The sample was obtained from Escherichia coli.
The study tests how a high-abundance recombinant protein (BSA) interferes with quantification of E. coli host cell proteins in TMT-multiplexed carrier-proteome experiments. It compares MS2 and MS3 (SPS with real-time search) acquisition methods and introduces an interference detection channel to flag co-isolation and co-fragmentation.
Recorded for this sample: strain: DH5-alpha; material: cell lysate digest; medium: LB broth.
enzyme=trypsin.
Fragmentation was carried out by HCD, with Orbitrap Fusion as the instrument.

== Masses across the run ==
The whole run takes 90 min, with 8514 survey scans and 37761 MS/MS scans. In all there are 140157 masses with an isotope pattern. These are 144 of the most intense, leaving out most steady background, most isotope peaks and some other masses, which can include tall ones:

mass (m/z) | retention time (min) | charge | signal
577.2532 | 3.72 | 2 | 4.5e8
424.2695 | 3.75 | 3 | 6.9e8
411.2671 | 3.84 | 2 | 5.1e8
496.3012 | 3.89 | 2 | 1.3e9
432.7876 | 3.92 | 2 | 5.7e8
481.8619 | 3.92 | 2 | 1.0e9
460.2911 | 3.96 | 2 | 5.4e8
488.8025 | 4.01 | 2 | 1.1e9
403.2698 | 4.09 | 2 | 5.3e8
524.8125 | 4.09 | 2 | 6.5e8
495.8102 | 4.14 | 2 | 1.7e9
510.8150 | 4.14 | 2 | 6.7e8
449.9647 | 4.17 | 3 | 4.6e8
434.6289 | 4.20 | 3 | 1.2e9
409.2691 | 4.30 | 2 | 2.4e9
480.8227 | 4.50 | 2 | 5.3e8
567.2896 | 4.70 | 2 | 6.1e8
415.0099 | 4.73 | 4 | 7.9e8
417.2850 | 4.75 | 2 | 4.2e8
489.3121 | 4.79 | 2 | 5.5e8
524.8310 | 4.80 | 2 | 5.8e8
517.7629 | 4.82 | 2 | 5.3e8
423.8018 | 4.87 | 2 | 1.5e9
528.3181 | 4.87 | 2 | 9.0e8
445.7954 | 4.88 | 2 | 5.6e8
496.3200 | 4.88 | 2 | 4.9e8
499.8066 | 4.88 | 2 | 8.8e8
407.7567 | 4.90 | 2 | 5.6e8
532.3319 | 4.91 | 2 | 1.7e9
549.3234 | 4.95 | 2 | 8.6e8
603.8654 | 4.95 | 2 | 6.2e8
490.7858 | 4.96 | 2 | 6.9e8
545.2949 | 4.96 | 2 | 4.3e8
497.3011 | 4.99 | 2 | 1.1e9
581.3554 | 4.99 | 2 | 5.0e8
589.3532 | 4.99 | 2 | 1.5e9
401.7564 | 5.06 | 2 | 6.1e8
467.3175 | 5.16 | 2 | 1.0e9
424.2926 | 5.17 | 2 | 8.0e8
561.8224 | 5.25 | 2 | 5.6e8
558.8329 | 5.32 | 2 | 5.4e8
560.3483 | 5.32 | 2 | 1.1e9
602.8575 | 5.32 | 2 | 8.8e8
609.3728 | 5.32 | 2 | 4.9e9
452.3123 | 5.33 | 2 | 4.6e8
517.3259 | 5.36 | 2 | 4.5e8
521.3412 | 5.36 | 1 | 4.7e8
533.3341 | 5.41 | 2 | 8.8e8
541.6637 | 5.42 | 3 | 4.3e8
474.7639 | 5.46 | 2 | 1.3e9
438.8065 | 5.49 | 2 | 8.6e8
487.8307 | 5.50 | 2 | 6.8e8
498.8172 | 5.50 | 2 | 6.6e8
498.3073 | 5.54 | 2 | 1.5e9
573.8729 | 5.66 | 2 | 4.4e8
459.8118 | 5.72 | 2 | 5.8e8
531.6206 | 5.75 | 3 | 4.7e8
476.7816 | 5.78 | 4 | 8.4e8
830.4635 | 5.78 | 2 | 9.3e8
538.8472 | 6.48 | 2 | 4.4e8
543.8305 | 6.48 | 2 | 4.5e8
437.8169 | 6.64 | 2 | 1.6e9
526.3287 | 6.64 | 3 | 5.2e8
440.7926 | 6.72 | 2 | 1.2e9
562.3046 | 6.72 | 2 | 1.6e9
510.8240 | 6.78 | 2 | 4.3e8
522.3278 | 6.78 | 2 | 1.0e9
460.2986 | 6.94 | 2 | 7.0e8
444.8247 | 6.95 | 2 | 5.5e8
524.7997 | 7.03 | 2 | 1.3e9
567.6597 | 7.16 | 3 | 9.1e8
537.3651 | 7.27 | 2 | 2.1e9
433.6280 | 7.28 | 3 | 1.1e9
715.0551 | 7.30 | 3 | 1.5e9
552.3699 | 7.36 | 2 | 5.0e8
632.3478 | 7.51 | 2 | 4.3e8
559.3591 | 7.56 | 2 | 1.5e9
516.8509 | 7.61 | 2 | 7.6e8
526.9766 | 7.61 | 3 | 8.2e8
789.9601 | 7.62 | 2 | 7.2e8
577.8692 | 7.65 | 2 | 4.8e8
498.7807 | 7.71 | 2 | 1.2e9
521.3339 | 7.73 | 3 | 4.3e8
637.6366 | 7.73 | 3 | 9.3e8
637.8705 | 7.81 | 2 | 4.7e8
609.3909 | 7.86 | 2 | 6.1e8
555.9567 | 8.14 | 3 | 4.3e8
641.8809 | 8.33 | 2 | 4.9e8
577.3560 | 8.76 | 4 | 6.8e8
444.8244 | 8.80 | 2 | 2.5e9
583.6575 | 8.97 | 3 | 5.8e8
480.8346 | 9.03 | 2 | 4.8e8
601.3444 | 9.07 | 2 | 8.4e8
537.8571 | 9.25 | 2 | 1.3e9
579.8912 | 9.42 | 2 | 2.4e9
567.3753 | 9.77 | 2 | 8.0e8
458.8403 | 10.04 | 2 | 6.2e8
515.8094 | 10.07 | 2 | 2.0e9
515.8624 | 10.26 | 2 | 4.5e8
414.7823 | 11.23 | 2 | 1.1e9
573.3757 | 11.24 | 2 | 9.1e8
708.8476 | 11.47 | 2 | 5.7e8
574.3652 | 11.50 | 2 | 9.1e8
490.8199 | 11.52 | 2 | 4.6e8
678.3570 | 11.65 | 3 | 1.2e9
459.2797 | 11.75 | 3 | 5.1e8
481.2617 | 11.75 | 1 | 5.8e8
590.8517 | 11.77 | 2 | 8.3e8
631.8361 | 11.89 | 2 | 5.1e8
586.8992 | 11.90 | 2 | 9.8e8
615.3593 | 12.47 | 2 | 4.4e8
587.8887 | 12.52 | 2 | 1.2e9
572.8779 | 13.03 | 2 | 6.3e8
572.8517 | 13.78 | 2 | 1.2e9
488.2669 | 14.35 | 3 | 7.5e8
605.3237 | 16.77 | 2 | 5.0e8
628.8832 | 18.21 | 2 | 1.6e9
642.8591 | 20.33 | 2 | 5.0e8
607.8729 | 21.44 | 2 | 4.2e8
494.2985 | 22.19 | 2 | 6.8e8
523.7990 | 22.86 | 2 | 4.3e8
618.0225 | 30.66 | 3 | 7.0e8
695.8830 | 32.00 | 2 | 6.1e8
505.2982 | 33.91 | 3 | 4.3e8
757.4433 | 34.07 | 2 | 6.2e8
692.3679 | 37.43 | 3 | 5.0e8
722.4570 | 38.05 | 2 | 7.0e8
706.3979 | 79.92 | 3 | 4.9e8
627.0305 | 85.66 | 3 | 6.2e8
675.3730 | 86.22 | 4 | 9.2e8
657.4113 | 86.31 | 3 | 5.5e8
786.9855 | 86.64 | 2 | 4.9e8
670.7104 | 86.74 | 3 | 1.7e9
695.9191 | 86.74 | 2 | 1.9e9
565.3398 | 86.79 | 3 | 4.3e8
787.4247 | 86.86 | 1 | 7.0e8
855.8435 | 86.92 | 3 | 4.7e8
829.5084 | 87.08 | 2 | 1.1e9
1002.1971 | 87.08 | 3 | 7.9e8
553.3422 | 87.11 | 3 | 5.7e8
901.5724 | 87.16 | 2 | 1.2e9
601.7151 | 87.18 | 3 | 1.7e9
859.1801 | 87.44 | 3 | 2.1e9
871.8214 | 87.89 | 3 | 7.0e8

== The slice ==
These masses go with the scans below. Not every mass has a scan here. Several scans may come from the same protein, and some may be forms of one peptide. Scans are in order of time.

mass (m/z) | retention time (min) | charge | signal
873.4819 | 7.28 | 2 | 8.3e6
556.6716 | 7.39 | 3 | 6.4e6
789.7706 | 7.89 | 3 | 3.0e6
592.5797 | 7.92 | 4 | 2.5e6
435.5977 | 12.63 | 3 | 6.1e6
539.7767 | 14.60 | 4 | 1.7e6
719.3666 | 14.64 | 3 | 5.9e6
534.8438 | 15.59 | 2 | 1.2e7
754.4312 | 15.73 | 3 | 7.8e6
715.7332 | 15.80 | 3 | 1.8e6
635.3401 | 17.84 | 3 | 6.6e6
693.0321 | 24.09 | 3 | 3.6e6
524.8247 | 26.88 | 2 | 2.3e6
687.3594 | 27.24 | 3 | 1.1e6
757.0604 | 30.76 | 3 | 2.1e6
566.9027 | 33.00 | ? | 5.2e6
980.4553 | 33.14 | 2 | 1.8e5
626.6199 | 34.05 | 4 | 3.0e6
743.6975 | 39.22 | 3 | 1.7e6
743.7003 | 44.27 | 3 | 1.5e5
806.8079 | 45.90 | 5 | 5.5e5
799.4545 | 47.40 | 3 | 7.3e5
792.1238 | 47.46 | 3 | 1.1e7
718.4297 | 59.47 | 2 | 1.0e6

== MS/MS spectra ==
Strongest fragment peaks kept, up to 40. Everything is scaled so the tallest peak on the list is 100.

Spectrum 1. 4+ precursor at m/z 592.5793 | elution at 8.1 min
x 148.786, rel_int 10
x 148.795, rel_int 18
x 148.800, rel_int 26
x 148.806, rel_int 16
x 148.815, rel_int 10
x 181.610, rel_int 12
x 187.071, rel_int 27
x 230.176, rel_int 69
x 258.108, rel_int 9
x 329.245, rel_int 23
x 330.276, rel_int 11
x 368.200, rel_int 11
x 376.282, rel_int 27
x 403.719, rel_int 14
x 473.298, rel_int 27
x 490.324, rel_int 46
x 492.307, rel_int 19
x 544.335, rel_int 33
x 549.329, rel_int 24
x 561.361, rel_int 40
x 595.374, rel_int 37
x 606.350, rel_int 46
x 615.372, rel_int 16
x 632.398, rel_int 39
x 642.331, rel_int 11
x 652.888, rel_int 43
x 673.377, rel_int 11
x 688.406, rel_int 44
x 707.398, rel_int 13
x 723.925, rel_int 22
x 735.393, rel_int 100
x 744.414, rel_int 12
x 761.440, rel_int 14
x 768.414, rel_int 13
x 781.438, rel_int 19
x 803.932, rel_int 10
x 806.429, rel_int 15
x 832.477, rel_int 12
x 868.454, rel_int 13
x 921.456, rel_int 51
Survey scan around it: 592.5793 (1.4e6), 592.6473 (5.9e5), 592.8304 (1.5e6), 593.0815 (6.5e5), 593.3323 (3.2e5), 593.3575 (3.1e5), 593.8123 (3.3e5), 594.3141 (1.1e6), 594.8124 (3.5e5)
Ions assigned:
| m/z | ion |
|---|---|
| 376.282 | y1 +K(+229.16) |
| 490.324 | y2 +N |
| 561.361 | y3 +A |
| 632.398 | y4 +A |
| 761.440 | y5 +E |
| 832.477 | y6 +A |
| 595.374 | y7++ +K(+229.16) |
| 652.888 | y8++ +D |
| 688.406 | y9++ +A |
| 723.925 | y10++ +A |
| 781.438 | y11++ +D |
| 329.245 | b1 +(+229.16)-V |
| 492.307 | b2 +Y |
| 549.329 | b3 +G |
| 606.350 | b4 +G |
| 735.393 | b5 +E |
| 806.429 | b6 +A |
| 921.456 | b7 +D |
| 768.414 | b11++ |
| 803.932 | b12++ +A |
| 868.454 | b13++ +E |
| 473.298 | y2-NH3 |
| 544.335 | y3-NH3 |
| 615.372 | y4-NH3 |
| 744.414 | y5-NH3 |
| 707.398 | a5 |
| 187.071 | int(GE) |
| 258.108 | int(GEA) |
| 673.377 | int(DK(+229.16)AE) |
Plausible peptides: {"(+229.16)-VYGGEADAADK(+229.16)AEAANK(+229.16)": 0.99}
Protein: Fumarate reductase flavoprotein subunit (frdA, P00363)

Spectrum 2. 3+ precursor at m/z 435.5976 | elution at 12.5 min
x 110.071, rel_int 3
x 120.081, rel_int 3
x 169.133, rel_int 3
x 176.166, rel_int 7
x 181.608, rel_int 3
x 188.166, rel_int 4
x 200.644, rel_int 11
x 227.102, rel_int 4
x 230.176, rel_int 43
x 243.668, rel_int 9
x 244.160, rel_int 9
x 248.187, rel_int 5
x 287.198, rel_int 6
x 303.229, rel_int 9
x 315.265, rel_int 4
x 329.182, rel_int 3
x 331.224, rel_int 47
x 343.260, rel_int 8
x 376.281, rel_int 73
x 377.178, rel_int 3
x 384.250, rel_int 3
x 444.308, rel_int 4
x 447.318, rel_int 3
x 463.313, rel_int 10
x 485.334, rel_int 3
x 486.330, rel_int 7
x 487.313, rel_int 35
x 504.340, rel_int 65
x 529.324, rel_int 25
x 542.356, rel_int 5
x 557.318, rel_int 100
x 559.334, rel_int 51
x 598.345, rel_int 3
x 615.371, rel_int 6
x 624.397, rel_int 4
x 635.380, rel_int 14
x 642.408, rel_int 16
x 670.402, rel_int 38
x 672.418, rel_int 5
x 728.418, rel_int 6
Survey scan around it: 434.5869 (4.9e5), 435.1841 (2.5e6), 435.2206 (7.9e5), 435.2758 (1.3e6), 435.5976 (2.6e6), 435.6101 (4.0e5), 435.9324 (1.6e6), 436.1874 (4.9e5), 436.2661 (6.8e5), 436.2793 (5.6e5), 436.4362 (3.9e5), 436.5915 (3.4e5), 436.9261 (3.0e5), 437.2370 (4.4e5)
Ions assigned:
| m/z | ion |
|---|---|
| 376.281 | y1 +K(+229.16) |
| 504.340 | y2 +Q |
| 635.380 | y3 +M |
| 331.224 | b1 +(+229.16)-T |
| 557.318 | b3 +PE |
| 670.402 | b4 +L |
| 486.330 | y2-H2O |
| 487.313 | y2-NH3 |
| 244.160 | y2-NH3++ |
| 303.229 | a1 |
| 529.324 | a3 |
| 642.408 | a4 |
Plausible peptides: {"(+229.16)-TPELMQK(+229.16)": 0.98}
Protein: Fumarate reductase flavoprotein subunit (frdA, P00363)

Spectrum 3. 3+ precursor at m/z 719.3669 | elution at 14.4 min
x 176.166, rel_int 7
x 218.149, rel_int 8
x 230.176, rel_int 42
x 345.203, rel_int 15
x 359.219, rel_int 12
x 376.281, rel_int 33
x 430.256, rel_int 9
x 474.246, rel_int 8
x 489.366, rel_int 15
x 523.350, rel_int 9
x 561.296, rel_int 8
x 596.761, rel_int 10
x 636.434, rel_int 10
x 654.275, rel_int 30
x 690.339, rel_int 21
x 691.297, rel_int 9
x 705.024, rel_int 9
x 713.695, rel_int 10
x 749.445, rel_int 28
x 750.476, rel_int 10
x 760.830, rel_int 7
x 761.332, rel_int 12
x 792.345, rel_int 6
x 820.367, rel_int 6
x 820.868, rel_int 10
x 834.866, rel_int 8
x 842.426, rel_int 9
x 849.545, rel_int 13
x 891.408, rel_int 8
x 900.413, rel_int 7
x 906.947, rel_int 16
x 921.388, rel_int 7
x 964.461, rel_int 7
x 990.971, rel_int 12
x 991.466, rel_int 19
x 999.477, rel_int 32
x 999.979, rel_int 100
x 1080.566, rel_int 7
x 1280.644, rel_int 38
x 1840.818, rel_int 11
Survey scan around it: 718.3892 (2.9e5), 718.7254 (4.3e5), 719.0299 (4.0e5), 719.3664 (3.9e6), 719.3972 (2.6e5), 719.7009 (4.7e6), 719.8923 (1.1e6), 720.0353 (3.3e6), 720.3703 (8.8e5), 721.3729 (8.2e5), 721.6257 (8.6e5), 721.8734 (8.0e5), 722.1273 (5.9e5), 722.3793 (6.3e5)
Ions assigned:
| m/z | ion |
|---|---|
| 376.281 | y1 +K(+229.16) |
| 489.366 | y2 +L |
| 636.434 | y3 +F |
| 750.476 | y4 +N |
| 849.545 | y5 +V |
| 345.203 | b1 +(+229.16)-D |
| 474.246 | b2 +E |
| 691.297 | b4 +GC(+57.02) |
| 792.345 | b5 +T |
| 921.388 | b6 +E |
| 596.761 | b8++ +RD |
| 654.275 | b9++ +D |
| 760.830 | b11++ +VN |
| 713.695 | p-NH3+++ |
| 761.332 | b11++ isotope |
Plausible peptides: {"(+229.16)-DEGC(+57.02)TERDDVNFLK(+229.16)": 0.99}
Protein: Fumarate reductase flavoprotein subunit (frdA, P00363)

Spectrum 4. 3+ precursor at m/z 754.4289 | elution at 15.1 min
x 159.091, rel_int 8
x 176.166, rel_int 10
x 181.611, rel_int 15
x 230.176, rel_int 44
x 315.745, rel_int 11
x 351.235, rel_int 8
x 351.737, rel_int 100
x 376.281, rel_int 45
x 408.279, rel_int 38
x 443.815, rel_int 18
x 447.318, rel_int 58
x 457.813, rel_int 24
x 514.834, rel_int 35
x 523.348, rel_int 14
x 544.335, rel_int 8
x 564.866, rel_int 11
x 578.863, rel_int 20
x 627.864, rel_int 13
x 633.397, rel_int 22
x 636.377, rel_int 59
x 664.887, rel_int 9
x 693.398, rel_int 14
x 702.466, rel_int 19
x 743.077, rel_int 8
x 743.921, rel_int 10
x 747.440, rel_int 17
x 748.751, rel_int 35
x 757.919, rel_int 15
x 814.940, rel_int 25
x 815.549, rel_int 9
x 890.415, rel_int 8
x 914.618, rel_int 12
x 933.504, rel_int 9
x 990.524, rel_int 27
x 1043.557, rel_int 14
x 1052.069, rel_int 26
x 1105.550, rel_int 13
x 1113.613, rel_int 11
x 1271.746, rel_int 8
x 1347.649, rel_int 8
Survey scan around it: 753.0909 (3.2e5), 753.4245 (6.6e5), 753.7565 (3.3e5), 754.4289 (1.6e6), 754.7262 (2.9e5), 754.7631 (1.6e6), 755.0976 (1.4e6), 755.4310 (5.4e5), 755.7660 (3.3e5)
Ions assigned:
| m/z | ion |
|---|---|
| 376.281 | y1 +K(+229.16) |
| 447.318 | y2 +A |
| 633.397 | y3 +W |
| 747.440 | y4 +N |
| 933.504 | y6 +GE |
| 990.524 | y7 +G |
| 1105.550 | y8 +D |
| 1347.649 | y10 +NQ |
| 702.466 | b2 +(+229.16)-K(+229.16)D |
| 351.737 | b2++ |
| 815.549 | b3 +L |
| 408.279 | b3++ |
| 914.618 | b4 +V |
| 457.813 | b4++ |
| 514.834 | b5++ +N |
| 578.863 | b6++ +Q |
| 1271.746 | b7 +D |
| 636.377 | b7++ |
| 664.887 | b8++ +G |
| 693.398 | b9++ +G |
| 757.919 | b10++ +E |
| 814.940 | b11++ +N |
| 627.864 | b7-NH3++ |
| 748.751 | p-NH3+++ |
| 159.091 | W immonium |
Plausible peptides: {"(+229.16)-K(+229.16)DLVNQDGGENWAK(+229.16)": 0.99}
Protein: Fumarate reductase flavoprotein subunit (frdA, P00363)

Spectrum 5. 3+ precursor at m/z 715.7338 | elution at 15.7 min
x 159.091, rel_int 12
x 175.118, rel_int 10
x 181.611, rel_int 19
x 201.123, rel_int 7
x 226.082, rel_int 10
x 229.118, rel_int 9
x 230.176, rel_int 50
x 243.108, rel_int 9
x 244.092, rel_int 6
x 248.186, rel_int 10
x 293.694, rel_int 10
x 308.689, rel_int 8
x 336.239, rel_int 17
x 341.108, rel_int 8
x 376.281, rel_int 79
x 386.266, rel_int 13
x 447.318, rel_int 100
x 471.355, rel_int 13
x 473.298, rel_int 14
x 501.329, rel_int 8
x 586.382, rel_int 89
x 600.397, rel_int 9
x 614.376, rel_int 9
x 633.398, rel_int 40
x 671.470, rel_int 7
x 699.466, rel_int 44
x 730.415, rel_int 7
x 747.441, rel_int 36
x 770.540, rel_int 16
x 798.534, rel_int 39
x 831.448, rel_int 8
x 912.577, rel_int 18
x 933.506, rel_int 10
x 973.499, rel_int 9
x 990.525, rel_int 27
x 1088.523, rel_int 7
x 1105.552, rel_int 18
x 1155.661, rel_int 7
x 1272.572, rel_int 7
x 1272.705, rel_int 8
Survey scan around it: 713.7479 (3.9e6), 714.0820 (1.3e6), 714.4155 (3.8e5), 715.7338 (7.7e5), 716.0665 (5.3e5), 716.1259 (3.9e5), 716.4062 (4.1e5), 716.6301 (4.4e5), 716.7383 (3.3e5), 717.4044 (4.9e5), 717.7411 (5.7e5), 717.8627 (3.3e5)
Relative to scan 4, the neutral mass is about 116.09 Da lighter. Shared peaks include that scan's y1, y2, y3, y4, y6, y7 and y8. Shifted by that mass, divided by the ion's charge: scan 4's b2 to 586.382 (b3 here), b2++ to 293.694 (b3++ here), b3 to 699.466 (b4 here), b4 to 798.534 (b5 here), b7 to 1155.661 (b8 here).
Ions assigned:
| m/z | ion |
|---|---|
| 376.281 | y1 +K(+229.16) |
| 447.318 | y2 +A |
| 633.398 | y3 +W |
| 747.441 | y4 +N |
| 933.506 | y6 +GE |
| 990.525 | y7 +G |
| 1105.552 | y8 +D |
| 471.355 | b2 +LK(+229.16) |
| 586.382 | b3 +D |
| 293.694 | b3++ |
| 699.466 | b4 +L |
| 798.534 | b5 +V |
| 912.577 | b6 +N |
| 1155.661 | b8 +QD |
| 308.689 | y3-NH3++ |
| 730.415 | y4-NH3 |
| 973.499 | y7-NH3 |
| 1088.523 | y8-NH3 |
| 671.470 | a4 |
| 770.540 | a5 |
| 243.108 | int(NQ) |
| 473.298 | int(K(+229.16)D) |
| 159.091 | W immonium |
Plausible peptides: {"LK(+229.16)DLVNQDGGENWAK(+229.16)": 0.99}
Protein: Fumarate reductase flavoprotein subunit (frdA, P00363)

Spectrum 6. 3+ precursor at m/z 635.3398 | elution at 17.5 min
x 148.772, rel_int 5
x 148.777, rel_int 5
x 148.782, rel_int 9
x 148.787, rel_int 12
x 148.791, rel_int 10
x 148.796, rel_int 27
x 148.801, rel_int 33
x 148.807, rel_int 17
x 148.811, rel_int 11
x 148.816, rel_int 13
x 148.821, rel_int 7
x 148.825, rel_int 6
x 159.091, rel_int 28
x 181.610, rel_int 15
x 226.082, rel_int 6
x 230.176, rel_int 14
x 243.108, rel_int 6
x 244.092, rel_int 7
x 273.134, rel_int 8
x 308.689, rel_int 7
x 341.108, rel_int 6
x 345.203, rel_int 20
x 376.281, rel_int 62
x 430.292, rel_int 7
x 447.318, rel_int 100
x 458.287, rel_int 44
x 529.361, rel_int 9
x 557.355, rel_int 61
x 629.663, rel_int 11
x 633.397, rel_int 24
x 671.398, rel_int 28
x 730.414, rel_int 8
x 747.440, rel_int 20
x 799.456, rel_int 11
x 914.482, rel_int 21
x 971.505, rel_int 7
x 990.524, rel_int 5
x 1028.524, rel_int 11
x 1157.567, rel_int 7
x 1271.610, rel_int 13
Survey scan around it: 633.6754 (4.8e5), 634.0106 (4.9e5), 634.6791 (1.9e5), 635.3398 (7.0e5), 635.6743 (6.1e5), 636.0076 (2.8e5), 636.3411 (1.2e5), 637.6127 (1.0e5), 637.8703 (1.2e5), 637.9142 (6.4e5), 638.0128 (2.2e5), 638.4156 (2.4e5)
Against scan 5, the neutral mass is about 241.18 Da lighter. Recurring here: scan 5's y1, y2, y3, y4 and y7. Shifted by that mass: that scan's b3 to 345.203 (b1 here), b4 to 458.287 (b2 here), b5 to 557.355 (b3 here), b6 to 671.398 (b4 here), b8 to 914.482 (b6 here).
Ions assigned:
| m/z | ion |
|---|---|
| 376.281 | y1 +K(+229.16) |
| 447.318 | y2 +A |
| 633.397 | y3 +W |
| 747.440 | y4 +N |
| 990.524 | y7 +GGE |
| 345.203 | b1 +(+229.16)-D |
| 458.287 | b2 +L |
| 557.355 | b3 +V |
| 671.398 | b4 +N |
| 799.456 | b5 +Q |
| 914.482 | b6 +D |
| 971.505 | b7 +G |
| 1028.524 | b8 +G |
| 1157.567 | b9 +E |
| 1271.610 | b10 +N |
| 308.689 | y3-NH3++ |
| 730.414 | y4-NH3 |
| 430.292 | a2 |
| 529.361 | a3 |
| 629.663 | p-NH3+++ |
| 243.108 | int(NQ) |
| 244.092 | int(QD) |
| 159.091 | W immonium |
Plausible peptides: {"(+229.16)-DLVNQDGGENWAK(+229.16)": 0.99}
Protein: Fumarate reductase flavoprotein subunit (frdA, P00363)

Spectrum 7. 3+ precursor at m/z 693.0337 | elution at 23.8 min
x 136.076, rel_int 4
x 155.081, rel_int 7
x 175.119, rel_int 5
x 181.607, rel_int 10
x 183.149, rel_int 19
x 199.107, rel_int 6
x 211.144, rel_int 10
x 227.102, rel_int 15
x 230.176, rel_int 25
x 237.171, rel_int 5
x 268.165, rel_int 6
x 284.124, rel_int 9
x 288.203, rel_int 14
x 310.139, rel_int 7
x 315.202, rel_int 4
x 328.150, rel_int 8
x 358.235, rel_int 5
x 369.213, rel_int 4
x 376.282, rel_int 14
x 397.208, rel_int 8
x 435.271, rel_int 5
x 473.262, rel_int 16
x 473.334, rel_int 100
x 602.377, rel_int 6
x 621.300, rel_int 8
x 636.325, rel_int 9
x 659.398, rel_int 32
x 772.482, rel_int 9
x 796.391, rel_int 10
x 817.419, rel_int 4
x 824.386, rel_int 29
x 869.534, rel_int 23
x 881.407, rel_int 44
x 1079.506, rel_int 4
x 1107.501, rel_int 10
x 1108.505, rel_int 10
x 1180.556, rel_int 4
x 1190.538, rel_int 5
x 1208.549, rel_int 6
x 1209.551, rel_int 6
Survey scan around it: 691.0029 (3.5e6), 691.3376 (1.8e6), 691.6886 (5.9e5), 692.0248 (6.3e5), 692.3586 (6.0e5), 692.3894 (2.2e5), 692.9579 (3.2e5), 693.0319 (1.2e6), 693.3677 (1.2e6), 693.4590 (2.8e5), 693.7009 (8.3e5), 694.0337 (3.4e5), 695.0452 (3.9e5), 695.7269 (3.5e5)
Ions assigned:
| m/z | ion |
|---|---|
| 376.282 | y1 +K(+229.16) |
| 473.334 | y2 +P |
| 237.171 | y2++ |
| 602.377 | y3 +E |
| 659.398 | y4 +G |
| 772.482 | y5 +L |
| 869.534 | y6 +P |
| 435.271 | y6++ |
| 358.235 | b1 +(+229.16)-Q |
| 473.262 | b2 +D |
| 636.325 | b3 +Y |
| 824.386 | b5 +GM |
| 881.407 | b6 +G |
| 1107.501 | b8 +PE |
| 1208.549 | b9 +T |
| 1190.538 | b9-H2O |
| 796.391 | a5 |
| 1079.506 | a8 |
| 1180.556 | a9 |
| 155.081 | int(GP) |
| 183.149 | int(PL-CO) |
| 199.107 | int(TP) |
| 211.144 | int(PL) |
| 227.102 | int(PE) |
| 268.165 | int(PLG) |
| 136.076 | Y immonium |
| 1108.505 | b8 isotope |
| 1209.551 | b9 isotope |
Plausible peptides: {"(+229.16)-QDYGMGPETPLGEPK(+229.16)": 0.99}
Protein: Fumarate reductase flavoprotein subunit (frdA, P00363)

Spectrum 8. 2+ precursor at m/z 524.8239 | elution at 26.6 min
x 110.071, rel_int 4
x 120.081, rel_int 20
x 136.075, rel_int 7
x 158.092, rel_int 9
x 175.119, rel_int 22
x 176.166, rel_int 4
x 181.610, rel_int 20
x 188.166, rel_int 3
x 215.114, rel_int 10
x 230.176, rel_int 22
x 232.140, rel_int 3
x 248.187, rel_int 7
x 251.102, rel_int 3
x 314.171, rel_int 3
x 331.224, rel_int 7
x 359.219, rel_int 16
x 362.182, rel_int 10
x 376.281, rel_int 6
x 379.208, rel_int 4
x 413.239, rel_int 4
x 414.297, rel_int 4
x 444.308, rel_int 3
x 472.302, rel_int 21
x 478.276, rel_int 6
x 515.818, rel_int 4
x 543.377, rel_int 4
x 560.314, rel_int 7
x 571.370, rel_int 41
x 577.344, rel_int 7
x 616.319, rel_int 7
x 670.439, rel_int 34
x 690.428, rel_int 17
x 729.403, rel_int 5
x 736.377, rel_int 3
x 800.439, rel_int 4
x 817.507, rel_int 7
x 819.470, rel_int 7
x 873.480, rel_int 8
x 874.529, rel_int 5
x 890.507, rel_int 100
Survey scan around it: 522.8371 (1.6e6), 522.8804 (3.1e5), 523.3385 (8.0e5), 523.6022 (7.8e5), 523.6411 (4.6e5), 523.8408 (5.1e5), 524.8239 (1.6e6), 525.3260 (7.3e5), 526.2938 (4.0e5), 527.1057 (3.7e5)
Ions assigned:
| m/z | ion |
|---|---|
| 175.119 | y1 +R |
| 232.140 | y2 +G |
| 379.208 | y3 +F |
| 478.276 | y4 +V |
| 577.344 | y5 +V |
| 690.428 | y6 +L |
| 359.219 | b1 +(+229.16)-E |
| 472.302 | b2 +L |
| 571.370 | b3 +V |
| 670.439 | b4 +V |
| 817.507 | b5 +F |
| 874.529 | b6 +G |
| 158.092 | y1-NH3 |
| 215.114 | y2-NH3 |
| 362.182 | y3-NH3 |
| 560.314 | y5-NH3 |
| 331.224 | a1 |
| 444.308 | a2 |
| 543.377 | a3 |
| 515.818 | p-H2O++ |
| 120.081 | F immonium |
Plausible peptides: {"(+229.16)-ELVVFGR": 0.99}
Protein: Fumarate reductase flavoprotein subunit (frdA, P00363)

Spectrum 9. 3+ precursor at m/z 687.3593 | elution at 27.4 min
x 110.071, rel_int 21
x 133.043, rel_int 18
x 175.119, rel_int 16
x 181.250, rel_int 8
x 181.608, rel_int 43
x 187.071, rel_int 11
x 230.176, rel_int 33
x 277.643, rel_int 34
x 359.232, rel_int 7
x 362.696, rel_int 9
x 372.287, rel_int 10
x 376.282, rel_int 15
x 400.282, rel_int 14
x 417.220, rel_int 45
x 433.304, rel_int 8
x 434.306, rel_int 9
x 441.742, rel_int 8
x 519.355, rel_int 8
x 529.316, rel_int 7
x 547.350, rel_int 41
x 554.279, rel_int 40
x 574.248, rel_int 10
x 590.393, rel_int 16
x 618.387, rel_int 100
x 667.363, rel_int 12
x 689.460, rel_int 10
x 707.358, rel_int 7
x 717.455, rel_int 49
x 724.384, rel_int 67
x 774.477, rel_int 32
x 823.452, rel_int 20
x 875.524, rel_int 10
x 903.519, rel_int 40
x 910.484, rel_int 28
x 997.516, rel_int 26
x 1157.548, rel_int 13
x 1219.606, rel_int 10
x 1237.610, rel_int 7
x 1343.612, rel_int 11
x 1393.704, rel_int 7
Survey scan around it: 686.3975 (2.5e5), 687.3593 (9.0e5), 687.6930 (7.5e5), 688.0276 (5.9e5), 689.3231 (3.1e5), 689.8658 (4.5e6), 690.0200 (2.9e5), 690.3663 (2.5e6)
Ions assigned:
| m/z | ion |
|---|---|
| 175.119 | y1 +R |
| 417.220 | y4 +GAN |
| 554.279 | y5 +H |
| 277.643 | y5++ |
| 667.363 | y6 +L |
| 724.384 | y7 +G |
| 362.696 | y7++ |
| 823.452 | y8 +V |
| 910.484 | y9 +S |
| 997.516 | y10 +S |
| 1157.548 | y11 +C(+57.02) |
| 1343.612 | y13 +GE |
| 547.350 | b3 +(+229.16)-GLF |
| 618.387 | b4 +A |
| 717.455 | b5 +V |
| 774.477 | b6 +G |
| 903.519 | b7 +E |
| 1237.610 | b10 +C(+57.02)SS |
| 1393.704 | b12 +VG |
| 707.358 | y7-NH3 |
| 1219.606 | b10-H2O |
| 875.524 | a7 |
| 187.071 | int(GE) |
| 110.071 | H immonium |
| 133.043 | C(cam) immonium |
Plausible peptides: {"(+229.16)-GLFAVGEC(+57.02)SSVGLHGANR": 0.99}
Protein: Fumarate reductase flavoprotein subunit (frdA, P00363)

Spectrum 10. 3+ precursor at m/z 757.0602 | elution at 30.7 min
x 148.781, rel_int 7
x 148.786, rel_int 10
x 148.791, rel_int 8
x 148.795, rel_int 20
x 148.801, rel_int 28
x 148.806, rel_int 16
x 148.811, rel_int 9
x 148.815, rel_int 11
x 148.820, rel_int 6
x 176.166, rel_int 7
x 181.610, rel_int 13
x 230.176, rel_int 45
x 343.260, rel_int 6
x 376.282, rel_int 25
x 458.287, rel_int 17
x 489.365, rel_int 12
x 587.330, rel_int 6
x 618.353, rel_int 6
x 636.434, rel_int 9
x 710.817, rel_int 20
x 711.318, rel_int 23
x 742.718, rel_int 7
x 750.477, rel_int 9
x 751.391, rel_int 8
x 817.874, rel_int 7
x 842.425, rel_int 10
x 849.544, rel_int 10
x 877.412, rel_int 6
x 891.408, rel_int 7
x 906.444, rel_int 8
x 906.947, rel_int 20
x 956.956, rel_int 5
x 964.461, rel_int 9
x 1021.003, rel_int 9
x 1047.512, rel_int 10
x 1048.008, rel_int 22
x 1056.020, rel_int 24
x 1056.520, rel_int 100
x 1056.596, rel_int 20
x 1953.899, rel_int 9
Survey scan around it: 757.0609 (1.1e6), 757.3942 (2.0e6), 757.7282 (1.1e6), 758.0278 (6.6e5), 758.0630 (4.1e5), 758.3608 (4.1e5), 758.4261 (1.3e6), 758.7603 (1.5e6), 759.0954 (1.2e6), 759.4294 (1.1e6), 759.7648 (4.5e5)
Compared with scan 3, this peptide measures about 113.08 Da heavier. Shared peaks include scan 3's y1, y2, y3, y4 and y5. Shifted by that mass, divided by the ion's charge: that scan's b1 to 458.287 (b2 here), b2 to 587.330 (b3 here), b9++ to 710.817 (b10++ here).
Ions assigned:
| m/z | ion |
|---|---|
| 376.282 | y1 +K(+229.16) |
| 489.365 | y2 +L |
| 636.434 | y3 +F |
| 750.477 | y4 +N |
| 849.544 | y5 +V |
| 618.353 | y8++ +RDD |
| 906.444 | y13++ |
| 343.260 | b1 +(+229.16)-L |
| 458.287 | b2 +D |
| 587.330 | b3 +E |
| 710.817 | b10++ |
| 751.391 | p-NH3+++ |
| 711.318 | b10++ isotope |
Plausible peptides: {"(+229.16)-LDEGC(+57.02)TERDDVNFLK(+229.16)": 0.99}
Protein: Fumarate reductase flavoprotein subunit (frdA, P00363)

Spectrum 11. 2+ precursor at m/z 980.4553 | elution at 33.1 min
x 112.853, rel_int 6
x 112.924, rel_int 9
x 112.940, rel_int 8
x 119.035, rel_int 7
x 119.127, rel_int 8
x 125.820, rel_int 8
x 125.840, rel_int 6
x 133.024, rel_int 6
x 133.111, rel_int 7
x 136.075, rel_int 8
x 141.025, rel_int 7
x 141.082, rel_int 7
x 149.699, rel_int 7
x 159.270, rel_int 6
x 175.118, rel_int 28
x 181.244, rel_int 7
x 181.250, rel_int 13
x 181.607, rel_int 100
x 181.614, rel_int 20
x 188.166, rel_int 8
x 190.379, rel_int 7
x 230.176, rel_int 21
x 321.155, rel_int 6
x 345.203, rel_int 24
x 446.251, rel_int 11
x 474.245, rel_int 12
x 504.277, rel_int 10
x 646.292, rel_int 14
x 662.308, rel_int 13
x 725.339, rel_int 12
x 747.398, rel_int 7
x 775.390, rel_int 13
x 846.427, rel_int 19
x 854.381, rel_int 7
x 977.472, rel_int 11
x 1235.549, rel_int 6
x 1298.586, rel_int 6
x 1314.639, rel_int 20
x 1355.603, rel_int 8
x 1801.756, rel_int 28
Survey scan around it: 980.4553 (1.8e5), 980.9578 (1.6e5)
Ions assigned:
| m/z | ion |
|---|---|
| 175.118 | y1 +R |
| 725.339 | y6 |
| 854.381 | y7 +E |
| 1298.586 | y11 |
| 1355.603 | y12 +G |
| 345.203 | b1 +(+229.16)-D |
| 474.245 | b2 +E |
| 662.308 | b4 +MG |
| 775.390 | b5 +L |
| 846.427 | b6 +A |
| 977.472 | b7 +M |
| 1235.549 | b9 +EE |
| 321.155 | y2-NH3 |
| 446.251 | a2 |
| 747.398 | a5 |
| 136.075 | Y immonium |
Plausible peptides: {"(+229.16)-DEMGLAMEEGC(+57.02)GIYR": 0.99}
Protein: Fumarate reductase flavoprotein subunit (frdA, P00363)

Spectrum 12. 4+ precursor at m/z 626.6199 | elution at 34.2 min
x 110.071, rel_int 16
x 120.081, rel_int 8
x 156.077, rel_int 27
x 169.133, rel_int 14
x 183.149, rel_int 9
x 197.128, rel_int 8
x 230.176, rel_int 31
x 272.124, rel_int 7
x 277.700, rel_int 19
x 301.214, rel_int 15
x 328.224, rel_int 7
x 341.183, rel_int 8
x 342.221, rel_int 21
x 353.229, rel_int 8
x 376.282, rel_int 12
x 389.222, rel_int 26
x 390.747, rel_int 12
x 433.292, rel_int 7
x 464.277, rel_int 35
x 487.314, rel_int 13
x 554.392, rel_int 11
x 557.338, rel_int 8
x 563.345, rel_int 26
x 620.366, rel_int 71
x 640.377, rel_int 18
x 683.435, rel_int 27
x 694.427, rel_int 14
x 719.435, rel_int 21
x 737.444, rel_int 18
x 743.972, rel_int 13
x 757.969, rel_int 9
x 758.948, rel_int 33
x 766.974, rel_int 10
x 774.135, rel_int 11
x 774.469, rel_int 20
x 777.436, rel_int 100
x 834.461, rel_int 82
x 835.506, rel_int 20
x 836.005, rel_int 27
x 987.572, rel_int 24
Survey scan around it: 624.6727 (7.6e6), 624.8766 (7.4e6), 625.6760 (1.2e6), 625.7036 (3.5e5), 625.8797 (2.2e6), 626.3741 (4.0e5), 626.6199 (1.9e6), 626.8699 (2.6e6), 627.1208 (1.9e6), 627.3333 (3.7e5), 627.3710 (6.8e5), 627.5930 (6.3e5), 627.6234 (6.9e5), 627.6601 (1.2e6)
Ions assigned:
| m/z | ion |
|---|---|
| 156.077 | y1 +H |
| 777.436 | y7 |
| 389.222 | y7++ |
| 987.572 | y9 +PI |
| 737.444 | y11++ +K(+229.16)E |
| 835.506 | y13++ +PV |
| 557.338 | y13+++ |
| 301.214 | b1 +(+229.16)-A |
| 464.277 | b2 +Y |
| 563.345 | b3 +V |
| 620.366 | b4 +G |
| 719.435 | b5 +V |
| 834.461 | b6 +D |
| 694.427 | b9++ +PVK(+229.16) |
| 758.948 | b10++ +E |
| 169.133 | int(PV-CO) |
| 197.128 | int(PV) |
| 272.124 | int(GVD) |
| 353.229 | int(PVR) |
| 487.314 | int(K(+229.16)E) |
| 554.392 | int(PVK(+229.16)) |
| 683.435 | int(PVK(+229.16)E) |
| 110.071 | H immonium |
| 836.005 | y13++ isotope |
Plausible peptides: {"(+229.16)-AYVGVDPVK(+229.16)EPIPVRPTAH": 0.99}
Protein: Fumarate reductase flavoprotein subunit (frdA, P00363)

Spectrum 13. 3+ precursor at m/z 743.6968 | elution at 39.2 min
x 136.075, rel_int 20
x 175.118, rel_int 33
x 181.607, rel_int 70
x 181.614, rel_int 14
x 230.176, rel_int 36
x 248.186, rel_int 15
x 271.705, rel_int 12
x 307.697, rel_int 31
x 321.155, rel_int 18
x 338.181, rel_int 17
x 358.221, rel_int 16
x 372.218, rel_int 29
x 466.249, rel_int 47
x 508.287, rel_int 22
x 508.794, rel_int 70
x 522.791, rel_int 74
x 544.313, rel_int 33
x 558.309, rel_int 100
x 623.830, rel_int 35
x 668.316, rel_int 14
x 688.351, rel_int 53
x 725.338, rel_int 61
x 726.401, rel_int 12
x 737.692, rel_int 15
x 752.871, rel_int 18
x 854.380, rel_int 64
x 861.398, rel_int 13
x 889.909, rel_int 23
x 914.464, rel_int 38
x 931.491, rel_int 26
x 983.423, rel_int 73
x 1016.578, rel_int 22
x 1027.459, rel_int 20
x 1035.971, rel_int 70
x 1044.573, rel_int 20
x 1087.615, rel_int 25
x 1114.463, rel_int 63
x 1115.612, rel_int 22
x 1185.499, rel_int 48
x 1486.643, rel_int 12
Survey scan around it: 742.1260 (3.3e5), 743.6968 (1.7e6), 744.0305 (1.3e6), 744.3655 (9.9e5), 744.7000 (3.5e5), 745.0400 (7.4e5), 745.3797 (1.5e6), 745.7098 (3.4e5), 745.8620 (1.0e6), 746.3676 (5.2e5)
Against scan 11, this peptide measures about 269.17 Da heavier. Recurring here: scan 11's y1, y6 and y7. Shifted by that mass: scan 11's b4 to 931.491 (b6 here), b5 to 1044.573 (b7 here), b6 to 1115.612 (b8 here).
Ions assigned:
| m/z | ion |
|---|---|
| 175.118 | y1 +R |
| 338.181 | y2 +Y |
| 508.287 | y4 +GI |
| 668.316 | y5 +C(+57.02) |
| 725.338 | y6 +G |
| 854.380 | y7 +E |
| 983.423 | y8 +E |
| 1114.463 | y9 +M |
| 1185.499 | y10 +A |
| 1486.643 | y13 +MGL |
| 307.697 | b3++ +(+229.16)-IRD |
| 372.218 | b4++ +E |
| 931.491 | b6 +MG |
| 466.249 | b6++ |
| 1044.573 | b7 +L |
| 522.791 | b7++ |
| 1115.612 | b8 +A |
| 558.309 | b8++ |
| 623.830 | b9++ +M |
| 688.351 | b10++ +E |
| 752.871 | b11++ +E |
| 861.398 | b13++ +GC(+57.02) |
| 889.909 | b14++ +G |
| 321.155 | y2-NH3 |
| 726.401 | b4-NH3 |
| 914.464 | b6-NH3 |
| 1016.578 | a7 |
| 1087.615 | a8 |
| 737.692 | p-H2O+++ |
| 136.075 | Y immonium |
Plausible peptides: {"(+229.16)-IRDEMGLAMEEGC(+57.02)GIYR": 0.99}
Protein: Fumarate reductase flavoprotein subunit (frdA, P00363)

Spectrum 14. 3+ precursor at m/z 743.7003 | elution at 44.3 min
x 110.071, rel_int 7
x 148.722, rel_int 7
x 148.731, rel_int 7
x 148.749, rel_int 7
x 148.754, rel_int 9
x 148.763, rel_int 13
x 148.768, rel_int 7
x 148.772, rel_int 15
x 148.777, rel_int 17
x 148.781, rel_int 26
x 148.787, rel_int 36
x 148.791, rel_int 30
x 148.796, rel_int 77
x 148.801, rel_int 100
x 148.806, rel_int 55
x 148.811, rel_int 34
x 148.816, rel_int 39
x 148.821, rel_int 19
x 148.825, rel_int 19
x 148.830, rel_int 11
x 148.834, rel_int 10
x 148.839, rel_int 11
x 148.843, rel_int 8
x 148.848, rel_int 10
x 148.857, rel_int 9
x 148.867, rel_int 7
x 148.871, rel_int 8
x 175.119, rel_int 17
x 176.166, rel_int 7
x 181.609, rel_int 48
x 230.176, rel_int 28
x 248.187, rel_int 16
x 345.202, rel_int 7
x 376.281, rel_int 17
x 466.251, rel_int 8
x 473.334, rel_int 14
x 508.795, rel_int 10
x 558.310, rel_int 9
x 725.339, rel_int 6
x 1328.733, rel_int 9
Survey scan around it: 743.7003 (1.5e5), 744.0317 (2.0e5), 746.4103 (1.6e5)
The same precursor as scan 13, but 5 min later. Recurring here: that scan's b6++, b8++, y1 and y6.
Ions assigned:
| m/z | ion |
|---|---|
| 175.119 | y1 +R |
| 725.339 | y6 |
| 466.251 | b6++ |
| 558.310 | b8++ +LA |
Plausible peptides: {"(+229.16)-IRDEMGLAMEEGC(+57.02)GIYR": 0.90}
Protein: Fumarate reductase flavoprotein subunit (frdA, P00363)

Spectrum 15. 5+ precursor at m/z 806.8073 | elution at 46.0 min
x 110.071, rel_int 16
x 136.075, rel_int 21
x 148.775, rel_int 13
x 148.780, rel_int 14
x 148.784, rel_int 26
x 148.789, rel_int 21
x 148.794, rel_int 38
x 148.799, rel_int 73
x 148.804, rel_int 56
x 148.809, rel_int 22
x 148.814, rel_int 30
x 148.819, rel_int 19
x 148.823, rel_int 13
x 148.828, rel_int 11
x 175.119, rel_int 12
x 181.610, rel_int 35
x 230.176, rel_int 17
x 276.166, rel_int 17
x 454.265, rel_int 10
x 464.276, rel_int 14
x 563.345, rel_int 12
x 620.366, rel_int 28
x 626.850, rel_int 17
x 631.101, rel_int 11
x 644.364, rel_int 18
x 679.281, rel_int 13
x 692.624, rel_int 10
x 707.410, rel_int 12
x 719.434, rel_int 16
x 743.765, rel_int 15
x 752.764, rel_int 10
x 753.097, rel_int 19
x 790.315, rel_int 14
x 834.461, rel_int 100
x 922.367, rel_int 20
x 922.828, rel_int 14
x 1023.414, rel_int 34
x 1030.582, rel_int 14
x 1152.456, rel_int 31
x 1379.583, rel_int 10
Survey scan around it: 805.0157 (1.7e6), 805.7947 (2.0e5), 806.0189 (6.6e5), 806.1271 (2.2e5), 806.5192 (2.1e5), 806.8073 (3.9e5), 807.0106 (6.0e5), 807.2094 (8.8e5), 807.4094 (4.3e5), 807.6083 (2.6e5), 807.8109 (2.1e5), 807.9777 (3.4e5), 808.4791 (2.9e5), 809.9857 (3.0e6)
Ions assigned:
| m/z | ion |
|---|---|
| 175.119 | y1 +R |
| 276.166 | y2 +T |
| 679.281 | y5 +NC(+57.02)E |
| 922.367 | y7 +DQ |
| 1023.414 | y8 +T |
| 1152.456 | y9 +E |
| 1379.583 | y12 +GGI |
| 644.364 | b10++ |
| 752.764 | b19+++ |
| 790.315 | y6-NH3 |
| 110.071 | H immonium |
| 136.075 | Y immonium |
| 753.097 | b19+++ isotope |
Plausible peptides: {"AYVGVDPVK(+229.16)EPIPVRPTAHYTMGGIETDQNC(+57.02)ETR": 0.90}
Protein: Fumarate reductase flavoprotein subunit (frdA, P00363)

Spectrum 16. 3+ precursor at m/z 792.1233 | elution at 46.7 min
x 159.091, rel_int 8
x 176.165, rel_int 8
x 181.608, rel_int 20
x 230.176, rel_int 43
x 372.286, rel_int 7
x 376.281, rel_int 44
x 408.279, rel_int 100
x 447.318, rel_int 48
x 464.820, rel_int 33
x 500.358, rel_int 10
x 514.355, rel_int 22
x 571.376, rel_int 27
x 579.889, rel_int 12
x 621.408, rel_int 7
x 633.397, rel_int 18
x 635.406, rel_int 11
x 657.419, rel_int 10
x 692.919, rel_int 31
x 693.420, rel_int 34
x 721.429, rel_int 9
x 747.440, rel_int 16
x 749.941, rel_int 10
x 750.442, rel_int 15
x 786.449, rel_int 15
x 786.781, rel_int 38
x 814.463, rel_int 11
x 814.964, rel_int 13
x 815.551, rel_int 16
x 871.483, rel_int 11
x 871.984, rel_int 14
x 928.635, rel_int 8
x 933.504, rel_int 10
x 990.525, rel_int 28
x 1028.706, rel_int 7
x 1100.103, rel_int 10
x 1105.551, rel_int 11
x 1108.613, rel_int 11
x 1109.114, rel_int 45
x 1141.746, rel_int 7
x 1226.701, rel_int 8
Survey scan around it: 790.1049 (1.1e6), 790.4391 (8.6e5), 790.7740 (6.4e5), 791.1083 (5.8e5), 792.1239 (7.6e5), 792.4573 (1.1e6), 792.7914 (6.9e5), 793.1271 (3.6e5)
Against scan 5, the neutral mass is about 229.17 Da heavier. Shared peaks include scan 5's y1, y2, y3, y4, y6, y7 and y8. Moved by the same mass, divided by the ion's charge: that scan's b3 to 815.551, b3++ to 408.279, b4 to 928.635, b6 to 1141.746.
Ions assigned:
| m/z | ion |
|---|---|
| 376.281 | y1 +K(+229.16) |
| 447.318 | y2 +A |
| 633.397 | y3 +W |
| 747.440 | y4 +N |
| 933.504 | y6 +GE |
| 990.525 | y7 +G |
| 1105.551 | y8 +D |
| 815.551 | b3 +(+229.16)-LK(+229.16)D |
| 408.279 | b3++ |
| 928.635 | b4 +L |
| 464.820 | b4++ |
| 514.355 | b5++ +V |
| 1141.746 | b6 +N |
| 571.376 | b6++ |
| 635.406 | b7++ +Q |
| 692.919 | b8++ +D |
| 721.429 | b9++ +G |
| 749.941 | b10++ +G |
| 814.463 | b11++ +E |
| 871.483 | b12++ +N |
| 786.449 | p-NH3+++ |
| 159.091 | W immonium |
| 693.420 | b8++ isotope |
| 750.442 | b10++ isotope |
| 786.781 | p-NH3+++ isotope |
| 814.964 | b11++ isotope |
| 871.984 | b12++ isotope |
Plausible peptides: {"(+229.16)-LK(+229.16)DLVNQDGGENWAK(+229.16)": 0.99}
Protein: Fumarate reductase flavoprotein subunit (frdA, P00363)

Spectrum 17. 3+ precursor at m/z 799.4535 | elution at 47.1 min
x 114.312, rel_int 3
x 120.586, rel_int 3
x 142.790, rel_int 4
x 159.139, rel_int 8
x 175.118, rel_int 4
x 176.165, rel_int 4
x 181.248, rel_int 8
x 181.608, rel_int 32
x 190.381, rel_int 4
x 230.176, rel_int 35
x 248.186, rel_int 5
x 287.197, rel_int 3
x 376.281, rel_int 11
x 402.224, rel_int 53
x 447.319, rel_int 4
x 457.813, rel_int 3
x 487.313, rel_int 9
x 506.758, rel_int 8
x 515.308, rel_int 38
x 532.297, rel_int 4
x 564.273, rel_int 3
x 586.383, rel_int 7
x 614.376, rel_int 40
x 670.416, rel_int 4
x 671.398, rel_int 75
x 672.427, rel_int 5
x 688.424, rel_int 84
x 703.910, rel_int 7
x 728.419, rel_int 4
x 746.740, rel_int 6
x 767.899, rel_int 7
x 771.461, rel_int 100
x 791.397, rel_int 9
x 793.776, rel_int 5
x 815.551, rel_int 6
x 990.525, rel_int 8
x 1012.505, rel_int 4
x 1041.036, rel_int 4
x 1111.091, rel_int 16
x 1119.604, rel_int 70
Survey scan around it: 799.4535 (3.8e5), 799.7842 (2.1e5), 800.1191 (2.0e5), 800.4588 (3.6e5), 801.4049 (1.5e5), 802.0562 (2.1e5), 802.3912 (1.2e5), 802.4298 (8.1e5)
Ions assigned: none made
Plausible peptides: unidentified

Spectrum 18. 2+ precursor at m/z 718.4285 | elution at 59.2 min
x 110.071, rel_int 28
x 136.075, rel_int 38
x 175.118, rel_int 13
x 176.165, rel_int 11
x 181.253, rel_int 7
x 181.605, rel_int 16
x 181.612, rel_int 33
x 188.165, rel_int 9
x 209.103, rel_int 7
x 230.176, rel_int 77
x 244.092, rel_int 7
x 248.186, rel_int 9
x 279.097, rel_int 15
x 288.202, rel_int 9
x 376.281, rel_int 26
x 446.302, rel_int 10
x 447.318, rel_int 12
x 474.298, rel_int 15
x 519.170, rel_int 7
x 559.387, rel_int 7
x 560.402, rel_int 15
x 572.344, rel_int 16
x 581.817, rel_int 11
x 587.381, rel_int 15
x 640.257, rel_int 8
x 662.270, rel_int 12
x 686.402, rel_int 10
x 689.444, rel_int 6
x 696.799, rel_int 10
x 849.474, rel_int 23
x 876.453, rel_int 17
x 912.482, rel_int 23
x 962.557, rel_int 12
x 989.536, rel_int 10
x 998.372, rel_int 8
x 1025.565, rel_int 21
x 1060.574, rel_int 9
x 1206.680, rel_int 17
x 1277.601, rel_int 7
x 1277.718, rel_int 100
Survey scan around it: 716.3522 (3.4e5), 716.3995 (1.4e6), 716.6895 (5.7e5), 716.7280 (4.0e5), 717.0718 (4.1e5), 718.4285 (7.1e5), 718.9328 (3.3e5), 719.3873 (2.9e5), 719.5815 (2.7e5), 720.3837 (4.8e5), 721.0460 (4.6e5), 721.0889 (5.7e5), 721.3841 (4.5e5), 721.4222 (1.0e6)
Ions assigned:
| m/z | ion |
|---|---|
| 376.281 | y1 +K(+229.16) |
| 447.318 | y2 +A |
| 560.402 | y3 +L |
| 689.444 | y4 +E |
| 849.474 | y5 +C(+57.02) |
| 962.557 | y6 +I |
| 474.298 | b2 +(+229.16)-PF |
| 587.381 | b3 +I |
| 876.453 | b5 +C(+57.02)E |
| 989.536 | b6 +L |
| 1060.574 | b7 +A |
| 446.302 | a2 |
| 559.387 | a3 |
Plausible peptides: {"(+229.16)-PFIC(+57.02)ELAK(+229.16)": 0.99}
Protein: Fumarate reductase flavoprotein subunit (frdA, P00363)

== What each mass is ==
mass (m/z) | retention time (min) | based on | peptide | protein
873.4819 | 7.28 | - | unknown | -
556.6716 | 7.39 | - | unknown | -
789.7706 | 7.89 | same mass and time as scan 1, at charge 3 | (+229.16)-VYGGEADAADK(+229.16)AEAANK(+229.16) | frdA
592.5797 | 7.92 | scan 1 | (+229.16)-VYGGEADAADK(+229.16)AEAANK(+229.16) | frdA
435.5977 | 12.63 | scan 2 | (+229.16)-TPELMQK(+229.16) | frdA
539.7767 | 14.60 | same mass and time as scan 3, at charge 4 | (+229.16)-DEGC(+57.02)TERDDVNFLK(+229.16) | frdA
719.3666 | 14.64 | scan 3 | (+229.16)-DEGC(+57.02)TERDDVNFLK(+229.16) | frdA
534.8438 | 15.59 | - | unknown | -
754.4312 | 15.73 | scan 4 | (+229.16)-K(+229.16)DLVNQDGGENWAK(+229.16) | frdA
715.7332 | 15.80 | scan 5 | LK(+229.16)DLVNQDGGENWAK(+229.16) | frdA
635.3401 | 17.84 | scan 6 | (+229.16)-DLVNQDGGENWAK(+229.16) | frdA
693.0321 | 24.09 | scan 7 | (+229.16)-QDYGMGPETPLGEPK(+229.16) | frdA
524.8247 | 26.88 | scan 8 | (+229.16)-ELVVFGR | frdA
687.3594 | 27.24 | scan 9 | (+229.16)-GLFAVGEC(+57.02)SSVGLHGANR | frdA
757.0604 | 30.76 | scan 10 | (+229.16)-LDEGC(+57.02)TERDDVNFLK(+229.16) | frdA
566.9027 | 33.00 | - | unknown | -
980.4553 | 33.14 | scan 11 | (+229.16)-DEMGLAMEEGC(+57.02)GIYR | frdA
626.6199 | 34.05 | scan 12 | (+229.16)-AYVGVDPVK(+229.16)EPIPVRPTAH | frdA
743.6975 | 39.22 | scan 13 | (+229.16)-IRDEMGLAMEEGC(+57.02)GIYR | frdA
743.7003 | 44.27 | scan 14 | (+229.16)-IRDEMGLAMEEGC(+57.02)GIYR | frdA
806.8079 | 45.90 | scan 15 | AYVGVDPVK(+229.16)EPIPVRPTAHYTMGGIETDQNC(+57.02)ETR | frdA
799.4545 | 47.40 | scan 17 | unknown | -
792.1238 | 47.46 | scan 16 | (+229.16)-LK(+229.16)DLVNQDGGENWAK(+229.16) | frdA
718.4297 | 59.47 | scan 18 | (+229.16)-PFIC(+57.02)ELAK(+229.16) | frdA

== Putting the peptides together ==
- Scans 1, 2, 3, 4, 5, 6, 7, 8, 9, 10, 11, 12, 13, 14, 15, 16 and 18: 15 peptides of Fumarate reductase flavoprotein subunit (frdA, P00363). These scans cover residues 265-279, 330-371, 374-391, 399-405, 437-475, 536-550 and 580-596 of its 602 residues.